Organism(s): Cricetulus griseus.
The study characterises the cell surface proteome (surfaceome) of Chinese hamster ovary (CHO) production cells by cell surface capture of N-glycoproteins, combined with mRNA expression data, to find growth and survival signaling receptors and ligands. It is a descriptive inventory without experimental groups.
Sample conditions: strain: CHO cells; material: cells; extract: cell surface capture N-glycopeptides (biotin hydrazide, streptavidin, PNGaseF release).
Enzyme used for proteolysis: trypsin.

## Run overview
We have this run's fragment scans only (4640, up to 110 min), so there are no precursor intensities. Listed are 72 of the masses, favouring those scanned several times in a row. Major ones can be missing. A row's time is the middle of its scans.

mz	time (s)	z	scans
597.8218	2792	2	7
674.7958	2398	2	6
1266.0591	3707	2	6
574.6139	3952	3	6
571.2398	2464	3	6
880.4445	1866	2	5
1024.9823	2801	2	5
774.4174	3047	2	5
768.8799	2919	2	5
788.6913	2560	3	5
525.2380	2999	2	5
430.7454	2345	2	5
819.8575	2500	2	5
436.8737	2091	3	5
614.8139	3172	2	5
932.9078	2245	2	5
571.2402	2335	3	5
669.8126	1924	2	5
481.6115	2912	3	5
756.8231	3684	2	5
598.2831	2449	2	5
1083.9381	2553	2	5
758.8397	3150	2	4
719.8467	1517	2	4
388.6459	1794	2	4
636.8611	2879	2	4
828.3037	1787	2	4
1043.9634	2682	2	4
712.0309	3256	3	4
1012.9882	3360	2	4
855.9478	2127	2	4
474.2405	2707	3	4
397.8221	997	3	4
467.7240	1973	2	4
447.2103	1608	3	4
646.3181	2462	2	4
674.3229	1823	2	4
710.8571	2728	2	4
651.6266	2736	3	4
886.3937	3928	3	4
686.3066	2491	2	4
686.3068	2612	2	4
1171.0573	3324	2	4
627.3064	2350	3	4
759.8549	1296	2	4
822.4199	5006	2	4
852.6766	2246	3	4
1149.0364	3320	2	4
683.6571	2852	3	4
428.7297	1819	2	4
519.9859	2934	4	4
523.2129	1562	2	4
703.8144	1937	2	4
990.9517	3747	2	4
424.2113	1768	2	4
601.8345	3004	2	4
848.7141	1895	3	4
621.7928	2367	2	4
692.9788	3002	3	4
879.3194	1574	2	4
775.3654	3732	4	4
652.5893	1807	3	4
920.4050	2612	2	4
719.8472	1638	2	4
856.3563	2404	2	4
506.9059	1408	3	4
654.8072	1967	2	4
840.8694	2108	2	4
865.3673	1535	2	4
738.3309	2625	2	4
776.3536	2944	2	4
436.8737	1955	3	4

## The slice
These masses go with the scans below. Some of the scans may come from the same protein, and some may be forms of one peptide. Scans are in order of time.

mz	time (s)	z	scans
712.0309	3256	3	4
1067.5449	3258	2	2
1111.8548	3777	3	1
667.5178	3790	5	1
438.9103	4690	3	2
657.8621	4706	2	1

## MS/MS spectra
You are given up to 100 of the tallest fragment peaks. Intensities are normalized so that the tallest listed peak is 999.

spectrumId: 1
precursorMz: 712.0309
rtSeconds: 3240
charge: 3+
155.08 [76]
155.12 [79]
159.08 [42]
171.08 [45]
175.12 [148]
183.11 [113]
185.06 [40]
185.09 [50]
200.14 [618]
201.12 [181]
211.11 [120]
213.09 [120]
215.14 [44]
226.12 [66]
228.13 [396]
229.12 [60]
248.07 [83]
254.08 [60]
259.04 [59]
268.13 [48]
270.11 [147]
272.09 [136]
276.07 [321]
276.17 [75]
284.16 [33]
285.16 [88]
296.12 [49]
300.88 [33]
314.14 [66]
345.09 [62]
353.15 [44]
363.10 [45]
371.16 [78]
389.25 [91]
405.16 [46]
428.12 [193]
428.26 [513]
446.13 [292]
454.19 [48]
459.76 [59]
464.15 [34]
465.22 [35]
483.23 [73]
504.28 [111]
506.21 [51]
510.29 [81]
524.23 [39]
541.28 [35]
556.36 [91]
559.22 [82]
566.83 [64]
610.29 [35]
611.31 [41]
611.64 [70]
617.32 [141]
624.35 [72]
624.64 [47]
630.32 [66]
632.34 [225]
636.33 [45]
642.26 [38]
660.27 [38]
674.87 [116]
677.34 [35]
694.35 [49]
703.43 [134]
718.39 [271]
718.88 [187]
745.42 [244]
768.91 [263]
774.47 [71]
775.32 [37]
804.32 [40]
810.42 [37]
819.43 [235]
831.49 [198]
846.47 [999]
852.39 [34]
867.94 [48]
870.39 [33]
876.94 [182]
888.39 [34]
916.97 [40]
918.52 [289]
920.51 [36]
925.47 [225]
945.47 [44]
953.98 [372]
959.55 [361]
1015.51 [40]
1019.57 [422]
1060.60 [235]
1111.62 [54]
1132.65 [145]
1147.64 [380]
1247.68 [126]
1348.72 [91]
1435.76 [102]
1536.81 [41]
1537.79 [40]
Shortlist:
1. NLGPN(+0.98)TTSTN(+0.98)ITSGAFKPGVR | 99%
Ions assigned:
- 155.08: int(GP)
- 175.12: y1
- 185.09: int(PN(+0.98)-CO)
- 200.14: a2
- 201.12: int(N(+0.98)I-CO)
- 211.11: b2-NH3
- 213.09: int(PN(+0.98))
- 215.14: int(IT)
- 228.13: b2
- 229.12: int(N(+0.98)I)
- 268.13: b3-NH3
- 270.11: int(GPN(+0.98))
- 285.16: b3
- 296.12: int(PN(+0.98)T-H2O)
- 314.14: int(PN(+0.98)T)
- 371.16: int(GPN(+0.98)T)
- 405.16: int(N(+0.98)TTS)
- 428.26: y4
- 459.76: y9++
- 510.29: y10++
- 556.36: y5
- 566.83: y11++
- 617.32: y18+++
- 624.35: y12++
- 636.33: y19+++
- 674.87: y13++
- 703.43: y6
- 768.91: y15++
- 774.47: y7
- 810.42: y16-H2O++
- 819.43: y16++
- 831.49: y8
- 867.94: y17-H2O++
- 870.39: b9-NH3
- 876.94: y17++
- 916.97: y18-NH3++
- 918.52: y9
- 925.47: y18++
- 945.47: y19-NH3++
- 953.98: y19++
- 1019.57: y10
- 1132.65: y11
- 1247.68: y12
- 1348.72: y13
- 1435.76: y14
- 1536.81: y15

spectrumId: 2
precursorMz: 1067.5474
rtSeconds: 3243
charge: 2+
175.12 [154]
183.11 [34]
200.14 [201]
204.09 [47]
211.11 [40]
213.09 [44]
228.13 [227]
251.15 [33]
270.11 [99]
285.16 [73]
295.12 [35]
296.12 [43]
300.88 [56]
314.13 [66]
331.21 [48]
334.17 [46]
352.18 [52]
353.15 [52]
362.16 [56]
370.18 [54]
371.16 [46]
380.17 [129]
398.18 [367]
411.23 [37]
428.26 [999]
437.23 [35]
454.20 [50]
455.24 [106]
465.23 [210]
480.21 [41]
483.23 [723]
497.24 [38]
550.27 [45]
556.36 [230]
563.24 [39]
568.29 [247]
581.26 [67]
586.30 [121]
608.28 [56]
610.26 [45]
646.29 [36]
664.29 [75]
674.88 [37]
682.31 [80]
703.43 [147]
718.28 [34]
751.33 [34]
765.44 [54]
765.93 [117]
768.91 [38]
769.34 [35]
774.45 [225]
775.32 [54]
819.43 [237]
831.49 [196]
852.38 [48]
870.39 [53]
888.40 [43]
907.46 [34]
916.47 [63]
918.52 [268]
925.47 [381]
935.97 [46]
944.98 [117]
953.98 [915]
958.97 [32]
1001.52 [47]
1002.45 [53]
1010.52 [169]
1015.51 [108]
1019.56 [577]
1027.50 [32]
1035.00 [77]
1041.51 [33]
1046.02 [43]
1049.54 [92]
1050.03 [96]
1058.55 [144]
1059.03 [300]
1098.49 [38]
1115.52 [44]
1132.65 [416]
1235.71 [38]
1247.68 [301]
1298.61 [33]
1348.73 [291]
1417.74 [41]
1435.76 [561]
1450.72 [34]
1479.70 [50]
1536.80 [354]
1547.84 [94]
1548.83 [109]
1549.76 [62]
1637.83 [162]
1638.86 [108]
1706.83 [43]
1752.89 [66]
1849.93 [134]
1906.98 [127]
The same neutral mass as scan 1, in a different charge state and at about the same time. Shared peaks include scan 1's y13, y13++, y14, y15, y15++, y16++, y18++ and y19++.
Shortlist:
1. NLGPN(+0.98)TTSTN(+0.98)ITSGAFKPGVR | 99%
Ions assigned:
- 175.12: y1
- 200.14: a2
- 211.11: b2-NH3
- 213.09: int(PN(+0.98))
- 228.13: b2
- 270.11: int(GPN(+0.98))
- 285.16: b3
- 296.12: int(PN(+0.98)T-H2O)
- 314.13: int(PN(+0.98)T)
- 331.21: y3
- 371.16: int(GPN(+0.98)T)
- 411.23: y4-NH3
- 428.26: y4
- 480.21: b5-NH3
- 497.24: b5
- 556.36: y5
- 581.26: b6-NH3
- 674.88: y13++
- 682.31: b7-NH3
- 703.43: y6
- 768.91: y15++
- 769.34: b8-NH3
- 819.43: y16++
- 831.49: y8
- 870.39: b9-NH3
- 916.47: y18-H2O++
- 918.52: y9
- 925.47: y18++
- 944.98: y19-H2O++
- 953.98: y19++
- 1001.52: y20-H2O++
- 1002.45: b10
- 1010.52: y20++
- 1019.56: y10
- 1058.55: prec-H2O++
- 1059.03: prec-NH3++
- 1098.49: b11-NH3
- 1115.52: b11
- 1132.65: y11
- 1247.68: y12
- 1348.73: y13
- 1417.74: y14-H2O
- 1435.76: y14
- 1536.80: y15
- 1637.83: y16
- 1706.83: b17
- 1752.89: y17
- 1849.93: y18

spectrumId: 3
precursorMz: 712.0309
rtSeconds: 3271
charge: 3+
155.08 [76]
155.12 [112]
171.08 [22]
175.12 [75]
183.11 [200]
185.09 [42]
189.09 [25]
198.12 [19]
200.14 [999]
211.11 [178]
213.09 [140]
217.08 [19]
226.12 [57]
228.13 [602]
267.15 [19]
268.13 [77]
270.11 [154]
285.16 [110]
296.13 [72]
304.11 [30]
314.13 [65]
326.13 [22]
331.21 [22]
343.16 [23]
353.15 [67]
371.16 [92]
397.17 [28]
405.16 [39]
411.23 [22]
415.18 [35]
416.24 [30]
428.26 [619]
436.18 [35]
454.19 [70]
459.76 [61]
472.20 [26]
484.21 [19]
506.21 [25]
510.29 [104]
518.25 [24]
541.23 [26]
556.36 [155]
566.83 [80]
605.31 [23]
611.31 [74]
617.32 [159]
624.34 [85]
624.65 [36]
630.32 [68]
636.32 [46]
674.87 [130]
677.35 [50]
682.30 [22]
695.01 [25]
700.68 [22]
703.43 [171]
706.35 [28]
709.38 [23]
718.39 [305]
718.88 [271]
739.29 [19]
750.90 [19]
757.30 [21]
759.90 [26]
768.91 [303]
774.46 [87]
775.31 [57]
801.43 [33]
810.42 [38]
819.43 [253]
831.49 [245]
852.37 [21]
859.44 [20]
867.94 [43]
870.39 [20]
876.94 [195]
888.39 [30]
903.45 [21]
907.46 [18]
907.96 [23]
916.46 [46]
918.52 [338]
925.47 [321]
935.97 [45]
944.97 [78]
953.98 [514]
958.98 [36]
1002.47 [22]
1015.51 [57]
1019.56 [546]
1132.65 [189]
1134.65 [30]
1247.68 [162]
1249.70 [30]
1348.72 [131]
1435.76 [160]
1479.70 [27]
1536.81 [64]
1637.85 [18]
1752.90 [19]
The same precursor as scan 1. Shared peaks include that scan's y15, y15++, y16++, y17++, y18++, y18+++, y19++ and y19+++.
Shortlist:
1. NLGPN(+0.98)TTSTN(+0.98)ITSGAFKPGVR | 99%
Ions assigned:
- 155.08: int(GP)
- 171.08: int(TS-H2O)
- 175.12: y1
- 185.09: int(PN(+0.98)-CO)
- 189.09: int(TS)
- 200.14: a2
- 211.11: b2-NH3
- 213.09: int(PN(+0.98))
- 217.08: int(N(+0.98)T)
- 228.13: b2
- 267.15: b3-H2O
- 268.13: b3-NH3
- 270.11: int(GPN(+0.98))
- 285.16: b3
- 296.13: int(PN(+0.98)T-H2O)
- 304.11: int(STN(+0.98))
- 314.13: int(PN(+0.98)T)
- 331.21: y3
- 371.16: int(GPN(+0.98)T)
- 405.16: int(N(+0.98)TTS)
- 411.23: y4-NH3
- 415.18: int(PN(+0.98)TT)
- 416.24: y8++
- 428.26: y4
- 459.76: y9++
- 510.29: y10++
- 556.36: y5
- 566.83: y11++
- 617.32: y18+++
- 624.34: y12++
- 636.32: y19+++
- 674.87: y13++
- 682.30: b7-NH3
- 703.43: y6
- 706.35: prec-NH3+++
- 709.38: y14-H2O++
- 759.90: y15-H2O++
- 768.91: y15++
- 774.46: y7
- 810.42: y16-H2O++
- 819.43: y16++
- 831.49: y8
- 867.94: y17-H2O++
- 870.39: b9-NH3
- 876.94: y17++
- 916.46: y18-H2O++
- 918.52: y9
- 925.47: y18++
- 944.97: y19-H2O++
- 953.98: y19++
- 1019.56: y10
- 1132.65: y11
- 1247.68: y12
- 1348.72: y13
- 1435.76: y14
- 1536.81: y15
- 1637.85: y16

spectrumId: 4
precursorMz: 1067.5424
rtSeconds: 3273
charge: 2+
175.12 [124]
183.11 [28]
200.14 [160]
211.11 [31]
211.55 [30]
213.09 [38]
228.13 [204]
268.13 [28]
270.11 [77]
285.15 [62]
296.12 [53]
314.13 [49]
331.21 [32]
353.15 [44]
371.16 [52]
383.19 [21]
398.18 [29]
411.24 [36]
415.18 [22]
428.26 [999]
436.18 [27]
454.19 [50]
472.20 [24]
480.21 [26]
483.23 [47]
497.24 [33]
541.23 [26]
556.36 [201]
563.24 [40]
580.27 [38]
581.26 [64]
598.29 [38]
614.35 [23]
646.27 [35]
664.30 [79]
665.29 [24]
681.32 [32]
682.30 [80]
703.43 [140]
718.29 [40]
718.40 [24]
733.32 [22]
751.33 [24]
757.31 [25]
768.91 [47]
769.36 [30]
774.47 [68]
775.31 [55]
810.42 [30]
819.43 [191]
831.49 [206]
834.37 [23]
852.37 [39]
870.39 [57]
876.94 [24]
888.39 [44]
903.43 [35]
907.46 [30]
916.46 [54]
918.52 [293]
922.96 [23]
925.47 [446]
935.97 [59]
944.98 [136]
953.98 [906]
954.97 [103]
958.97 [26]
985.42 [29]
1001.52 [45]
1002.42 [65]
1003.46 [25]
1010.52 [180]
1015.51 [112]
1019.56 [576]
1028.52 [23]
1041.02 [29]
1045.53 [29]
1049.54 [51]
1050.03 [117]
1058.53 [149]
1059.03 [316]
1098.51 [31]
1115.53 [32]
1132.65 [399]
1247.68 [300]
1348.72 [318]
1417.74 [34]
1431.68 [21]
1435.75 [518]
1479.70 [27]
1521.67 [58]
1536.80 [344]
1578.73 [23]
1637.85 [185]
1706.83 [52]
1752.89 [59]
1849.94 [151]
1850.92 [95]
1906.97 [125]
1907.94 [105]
The same neutral mass as scan 1, in a different charge state. Shared peaks include that scan's y13, y14, y15, y15++, y16++, y17++, y18++ and y19++.
Shortlist:
1. NLGPN(+0.98)TTSTN(+0.98)ITSGAFKPGVR | 99%
Ions assigned:
- 175.12: y1
- 200.14: a2
- 211.11: b2-NH3
- 213.09: int(PN(+0.98))
- 228.13: b2
- 268.13: b3-NH3
- 270.11: int(GPN(+0.98))
- 285.15: b3
- 296.12: int(PN(+0.98)T-H2O)
- 314.13: int(PN(+0.98)T)
- 331.21: y3
- 371.16: int(GPN(+0.98)T)
- 383.19: int(LGPN(+0.98))
- 411.24: y4-NH3
- 415.18: int(PN(+0.98)TT)
- 428.26: y4
- 480.21: b5-NH3
- 497.24: b5
- 556.36: y5
- 580.27: b6-H2O
- 581.26: b6-NH3
- 598.29: b6
- 681.32: b7-H2O
- 682.30: b7-NH3
- 703.43: y6
- 768.91: y15++
- 774.47: y7
- 810.42: y16-H2O++
- 819.43: y16++
- 831.49: y8
- 870.39: b9-NH3
- 876.94: y17++
- 916.46: y18-H2O++
- 918.52: y9
- 925.47: y18++
- 944.98: y19-H2O++
- 953.98: y19++
- 985.42: b10-NH3
- 1001.52: y20-H2O++
- 1010.52: y20++
- 1019.56: y10
- 1058.53: prec-H2O++
- 1059.03: prec-NH3++
- 1098.51: b11-NH3
- 1115.53: b11
- 1132.65: y11
- 1247.68: y12
- 1348.72: y13
- 1417.74: y14-H2O
- 1431.68: b15
- 1435.75: y14
- 1536.80: y15
- 1578.73: b16
- 1637.85: y16
- 1706.83: b17
- 1752.89: y17
- 1849.94: y18
- 1906.97: y19

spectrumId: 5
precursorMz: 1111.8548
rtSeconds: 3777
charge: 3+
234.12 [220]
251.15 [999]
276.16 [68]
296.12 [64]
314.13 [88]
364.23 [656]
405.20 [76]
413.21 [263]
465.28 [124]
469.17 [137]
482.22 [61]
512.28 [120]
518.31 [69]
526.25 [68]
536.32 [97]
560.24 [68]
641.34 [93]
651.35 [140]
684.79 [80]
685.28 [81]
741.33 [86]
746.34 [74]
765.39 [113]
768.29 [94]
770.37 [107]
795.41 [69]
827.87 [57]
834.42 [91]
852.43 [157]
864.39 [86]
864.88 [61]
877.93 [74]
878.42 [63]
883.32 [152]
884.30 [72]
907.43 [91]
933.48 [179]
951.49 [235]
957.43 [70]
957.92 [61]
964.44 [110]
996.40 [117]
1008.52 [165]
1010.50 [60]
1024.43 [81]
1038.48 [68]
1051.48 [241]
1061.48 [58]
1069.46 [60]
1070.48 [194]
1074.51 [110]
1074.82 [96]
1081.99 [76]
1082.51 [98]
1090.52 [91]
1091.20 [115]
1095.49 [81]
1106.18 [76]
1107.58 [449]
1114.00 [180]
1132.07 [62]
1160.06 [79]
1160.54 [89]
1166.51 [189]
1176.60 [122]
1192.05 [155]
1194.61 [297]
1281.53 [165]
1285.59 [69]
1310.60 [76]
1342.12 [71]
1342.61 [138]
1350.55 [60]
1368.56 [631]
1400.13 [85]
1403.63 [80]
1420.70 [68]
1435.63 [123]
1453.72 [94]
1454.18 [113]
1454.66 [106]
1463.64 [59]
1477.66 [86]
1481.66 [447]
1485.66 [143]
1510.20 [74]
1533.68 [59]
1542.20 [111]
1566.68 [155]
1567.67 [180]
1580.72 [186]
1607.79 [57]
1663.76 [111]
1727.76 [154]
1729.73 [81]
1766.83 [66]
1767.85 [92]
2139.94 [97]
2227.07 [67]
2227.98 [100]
Shortlist:
1. IHITAN(+0.98)NSVGVSPESVM(+15.99)VLSN(+0.98)DSGHEEVHEK | 95%
Ions assigned:
- 251.15: b2
- 276.16: y2
- 296.12: int(SPE-H2O)
- 314.13: int(SPE)
- 364.23: b3
- 413.21: y3
- 465.28: b4
- 512.28: y4
- 518.31: b5-H2O
- 526.25: y9++
- 536.32: b5
- 560.24: int(PESVM(+15.99))
- 641.34: y5
- 651.35: b6
- 684.79: y12++
- 741.33: y13++
- 765.39: b7
- 770.37: y6
- 795.41: b16-NH3++
- 834.42: b8-H2O
- 852.43: b8
- 864.39: y15++
- 907.43: y7
- 933.48: b9-H2O
- 951.49: b9
- 957.43: y17++
- 964.44: y8
- 1008.52: b10
- 1038.48: y19-CH4SO++
- 1051.48: y9
- 1061.48: y19-H2O++
- 1070.48: y19++
- 1081.99: y20-CH4SO++
- 1090.52: prec-CH4SO+++
- 1106.18: prec-NH3+++
- 1107.58: b11
- 1114.00: y20++
- 1166.51: y10
- 1176.60: b12-H2O
- 1192.05: y22++
- 1194.61: b12
- 1281.53: y11
- 1342.12: y25++
- 1342.61: y25++ M+1
- 1350.55: y12-H2O
- 1368.56: y12
- 1420.70: b14
- 1463.64: y13-H2O
- 1481.66: y13
- 1485.66: y28++
- 1533.68: y29-NH3++
- 1542.20: y29++
- 1580.72: y14
- 1663.76: y15-CH4SO
- 1727.76: y15
- 2139.94: y19

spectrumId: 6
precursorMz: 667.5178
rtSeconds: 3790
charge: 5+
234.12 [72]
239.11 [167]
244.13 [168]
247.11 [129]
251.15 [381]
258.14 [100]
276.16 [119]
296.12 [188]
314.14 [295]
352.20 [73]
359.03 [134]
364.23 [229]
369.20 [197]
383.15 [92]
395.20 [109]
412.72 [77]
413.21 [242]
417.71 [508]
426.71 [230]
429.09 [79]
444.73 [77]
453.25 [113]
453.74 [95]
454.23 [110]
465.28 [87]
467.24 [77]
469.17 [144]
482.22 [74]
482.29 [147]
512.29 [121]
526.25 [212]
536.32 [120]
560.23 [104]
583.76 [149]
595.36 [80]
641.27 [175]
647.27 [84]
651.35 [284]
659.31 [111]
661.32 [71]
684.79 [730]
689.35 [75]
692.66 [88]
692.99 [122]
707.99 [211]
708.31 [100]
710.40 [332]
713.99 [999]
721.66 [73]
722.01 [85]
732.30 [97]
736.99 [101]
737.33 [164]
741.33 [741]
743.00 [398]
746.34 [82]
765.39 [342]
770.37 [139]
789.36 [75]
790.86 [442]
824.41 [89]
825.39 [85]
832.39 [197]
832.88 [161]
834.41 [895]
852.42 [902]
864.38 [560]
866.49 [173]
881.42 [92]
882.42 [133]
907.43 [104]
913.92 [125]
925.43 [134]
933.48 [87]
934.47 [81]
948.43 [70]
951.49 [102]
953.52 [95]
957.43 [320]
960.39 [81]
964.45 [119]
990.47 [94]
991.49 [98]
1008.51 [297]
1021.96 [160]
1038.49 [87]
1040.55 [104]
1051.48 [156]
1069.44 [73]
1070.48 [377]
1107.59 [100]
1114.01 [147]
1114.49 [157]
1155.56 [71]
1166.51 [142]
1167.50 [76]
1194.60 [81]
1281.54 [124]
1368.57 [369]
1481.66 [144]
The same neutral mass as scan 5, in a different charge state and at about the same time. The peaks in common include that scan's y12, y12++, y13, y13++, y15++, y17++, y19++ and y20++.
Shortlist:
1. IHITAN(+0.98)NSVGVSPESVM(+15.99)VLSN(+0.98)DSGHEEVHEK | 95%
Ions assigned:
- 244.13: int(SVG)
- 247.11: int(VM(+15.99))
- 251.15: b2
- 258.14: y2-H2O
- 276.16: y2
- 296.12: int(SPE-H2O)
- 314.14: int(SPE)
- 352.20: int(HIT)
- 364.23: b3
- 413.21: y3
- 417.71: b8-H2O++
- 426.71: b8++
- 465.28: b4
- 467.24: b9-H2O++
- 512.29: y4
- 526.25: y9++
- 536.32: b5
- 583.76: y10++
- 641.27: y11++
- 651.35: b6
- 659.31: int(PESVM(+15.99)V)
- 684.79: y12++
- 713.99: y19+++
- 741.33: y13++
- 743.00: y20+++
- 765.39: b7
- 770.37: y6
- 790.86: y14++
- 832.39: y15-CH4SO++
- 834.41: b8-H2O
- 852.42: b8
- 864.38: y15++
- 907.43: y7
- 913.92: y16++
- 925.43: y17-CH4SO++
- 933.48: b9-H2O
- 934.47: b9-NH3
- 948.43: y17-H2O++
- 951.49: b9
- 957.43: y17++
- 964.45: y8
- 991.49: b10-NH3
- 1008.51: b10
- 1021.96: y18++
- 1038.49: y19-CH4SO++
- 1051.48: y9
- 1070.48: y19++
- 1107.59: b11
- 1114.01: y20++
- 1166.51: y10
- 1194.60: b12
- 1281.54: y11
- 1368.57: y12
- 1481.66: y13

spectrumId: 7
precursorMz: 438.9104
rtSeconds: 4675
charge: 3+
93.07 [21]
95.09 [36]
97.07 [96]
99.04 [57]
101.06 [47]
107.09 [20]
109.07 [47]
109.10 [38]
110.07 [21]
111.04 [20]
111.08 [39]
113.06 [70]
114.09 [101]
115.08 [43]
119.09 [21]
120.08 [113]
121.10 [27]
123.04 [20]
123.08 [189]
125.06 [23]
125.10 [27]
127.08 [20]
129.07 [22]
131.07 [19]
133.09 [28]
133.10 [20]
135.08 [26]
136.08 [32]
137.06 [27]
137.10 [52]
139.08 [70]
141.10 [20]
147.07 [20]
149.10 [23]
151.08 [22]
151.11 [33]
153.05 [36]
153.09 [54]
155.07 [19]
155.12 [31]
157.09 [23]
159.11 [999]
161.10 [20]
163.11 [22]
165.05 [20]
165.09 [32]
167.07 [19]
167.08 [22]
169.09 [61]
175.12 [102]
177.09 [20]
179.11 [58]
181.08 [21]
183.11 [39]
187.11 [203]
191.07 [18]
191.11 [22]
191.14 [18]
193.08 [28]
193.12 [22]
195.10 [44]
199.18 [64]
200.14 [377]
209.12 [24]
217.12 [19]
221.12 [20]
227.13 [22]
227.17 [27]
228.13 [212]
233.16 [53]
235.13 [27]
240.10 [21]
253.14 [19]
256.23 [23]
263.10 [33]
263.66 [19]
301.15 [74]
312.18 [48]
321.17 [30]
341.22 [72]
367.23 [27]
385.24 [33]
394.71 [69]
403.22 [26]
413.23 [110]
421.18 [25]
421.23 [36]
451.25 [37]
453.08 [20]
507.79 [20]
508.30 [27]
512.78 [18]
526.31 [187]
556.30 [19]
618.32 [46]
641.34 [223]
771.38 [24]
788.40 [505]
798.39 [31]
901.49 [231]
Shortlist:
1. SVNLIFN(+0.98)LTHR | 99%
Ions assigned:
- 110.07: Imm-H
- 120.08: Imm-F
- 159.11: a2
- 175.12: y1
- 187.11: b2
- 199.18: int(LI-CO)
- 200.14: int(NL-CO)
- 227.17: int(LI)
- 228.13: int(NL)
- 263.10: int(FN(+0.98))
- 263.66: y4++
- 301.15: b3
- 312.18: y2
- 321.17: y5++
- 341.22: int(NLI)
- 394.71: y6++
- 413.23: y3
- 451.25: y7++
- 507.79: y8++
- 508.30: y4-H2O
- 526.31: y4
- 556.30: y9-NH3++
- 641.34: y5
- 771.38: y6-NH3
- 788.40: y6
- 901.49: y7

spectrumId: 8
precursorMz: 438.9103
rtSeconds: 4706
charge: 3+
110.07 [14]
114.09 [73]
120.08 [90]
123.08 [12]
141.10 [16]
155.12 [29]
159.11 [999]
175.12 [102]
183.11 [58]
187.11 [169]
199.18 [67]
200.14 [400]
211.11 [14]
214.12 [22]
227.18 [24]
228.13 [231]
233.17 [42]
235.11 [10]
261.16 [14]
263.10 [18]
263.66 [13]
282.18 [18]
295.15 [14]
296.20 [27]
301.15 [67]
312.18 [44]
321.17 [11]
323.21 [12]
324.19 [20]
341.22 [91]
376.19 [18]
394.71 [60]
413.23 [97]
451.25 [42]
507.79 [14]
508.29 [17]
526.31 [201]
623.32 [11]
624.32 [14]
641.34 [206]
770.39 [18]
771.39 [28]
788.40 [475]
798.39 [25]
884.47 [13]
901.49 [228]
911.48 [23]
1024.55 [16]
Same precursor as scan 7. Shared peaks include scan 7's y4++, y5, y5++, y6, y6++, y7, y7++ and y8++.
Shortlist:
1. SVNLIFN(+0.98)LTHR | 99%
Ions assigned:
- 110.07: Imm-H
- 120.08: Imm-F
- 159.11: a2
- 175.12: y1
- 187.11: b2
- 199.18: int(LI-CO)
- 200.14: int(NL-CO)
- 214.12: int(VN)
- 227.18: int(LI)
- 228.13: int(NL)
- 233.17: int(IF-CO)
- 235.11: int(FN(+0.98)-CO)
- 261.16: int(IF)
- 263.10: int(FN(+0.98))
- 263.66: y4++
- 295.15: y2-NH3
- 301.15: b3
- 312.18: y2
- 321.17: y5++
- 341.22: int(NLI)
- 376.19: int(IFN(+0.98))
- 394.71: y6++
- 413.23: y3
- 451.25: y7++
- 507.79: y8++
- 508.29: y4-H2O
- 526.31: y4
- 623.32: y5-H2O
- 641.34: y5
- 770.39: y6-H2O
- 771.39: y6-NH3
- 788.40: y6
- 884.47: y7-NH3
- 901.49: y7

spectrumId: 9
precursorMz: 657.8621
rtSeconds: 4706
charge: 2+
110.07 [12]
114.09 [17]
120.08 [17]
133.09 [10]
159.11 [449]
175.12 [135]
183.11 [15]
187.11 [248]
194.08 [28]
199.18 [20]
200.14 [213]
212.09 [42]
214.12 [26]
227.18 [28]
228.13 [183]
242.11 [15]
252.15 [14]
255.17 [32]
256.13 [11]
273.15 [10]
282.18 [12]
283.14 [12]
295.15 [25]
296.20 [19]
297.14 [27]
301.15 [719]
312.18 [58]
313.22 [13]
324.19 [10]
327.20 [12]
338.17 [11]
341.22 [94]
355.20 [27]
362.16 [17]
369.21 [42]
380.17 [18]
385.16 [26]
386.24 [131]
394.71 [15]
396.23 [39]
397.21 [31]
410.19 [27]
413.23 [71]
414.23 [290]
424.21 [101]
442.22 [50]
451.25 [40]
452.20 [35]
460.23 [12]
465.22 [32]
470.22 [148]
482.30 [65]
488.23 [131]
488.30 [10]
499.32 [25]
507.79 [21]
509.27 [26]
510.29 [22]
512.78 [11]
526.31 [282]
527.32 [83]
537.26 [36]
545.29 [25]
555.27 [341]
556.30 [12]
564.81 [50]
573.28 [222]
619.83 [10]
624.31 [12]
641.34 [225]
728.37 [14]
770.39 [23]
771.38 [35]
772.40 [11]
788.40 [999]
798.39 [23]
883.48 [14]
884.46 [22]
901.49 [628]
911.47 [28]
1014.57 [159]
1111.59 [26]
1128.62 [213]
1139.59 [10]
Same neutral mass as scan 7, in a different charge state. The peaks in common include scan 7's y3, y4, y5, y6, y6++, y7, y7++ and y8++.
Shortlist:
1. SVNLIFN(+0.98)LTHR | 99%
Ions assigned:
- 110.07: Imm-H
- 120.08: Imm-F
- 159.11: a2
- 175.12: y1
- 187.11: b2
- 199.18: int(LI-CO)
- 200.14: int(NL-CO)
- 214.12: int(VN)
- 227.18: int(LI)
- 228.13: int(NL)
- 273.15: a3
- 283.14: b3-H2O
- 295.15: y2-NH3
- 301.15: b3
- 312.18: y2
- 327.20: int(VNL)
- 341.22: int(NLI)
- 386.24: a4
- 394.71: y6++
- 396.23: b4-H2O
- 397.21: b4-NH3
- 413.23: y3
- 414.23: b4
- 451.25: y7++
- 499.32: a5
- 507.79: y8++
- 510.29: b5-NH3
- 526.31: y4
- 527.32: b5
- 556.30: y9-NH3++
- 564.81: y9++
- 624.31: y5-NH3
- 641.34: y5
- 770.39: y6-H2O
- 771.38: y6-NH3
- 788.40: y6
- 883.48: y7-H2O
- 884.46: y7-NH3
- 901.49: y7
- 1014.57: y8
- 1111.59: y9-NH3
- 1128.62: y9

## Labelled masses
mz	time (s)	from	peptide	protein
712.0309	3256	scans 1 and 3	NLGPN(+0.98)TTSTN(+0.98)ITSGAFKPGVR	Osmr
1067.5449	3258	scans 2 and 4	NLGPN(+0.98)TTSTN(+0.98)ITSGAFKPGVR	Osmr
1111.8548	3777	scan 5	IHITAN(+0.98)NSVGVSPESVM(+15.99)VLSN(+0.98)DSGHEEVHEK	Osmr
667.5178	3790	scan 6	IHITAN(+0.98)NSVGVSPESVM(+15.99)VLSN(+0.98)DSGHEEVHEK	Osmr
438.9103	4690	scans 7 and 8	SVNLIFN(+0.98)LTHR	Osmr
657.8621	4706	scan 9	SVNLIFN(+0.98)LTHR	Osmr

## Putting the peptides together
- Scans 1, 2, 3, 4, 5, 6, 7, 8 and 9: 3 peptides of Oncostatin-M-specific receptor subunit beta (Osmr, A0A9J7JFG1). These scans cover residues 328-338, 513-543 and 585-605 of its 984 residues.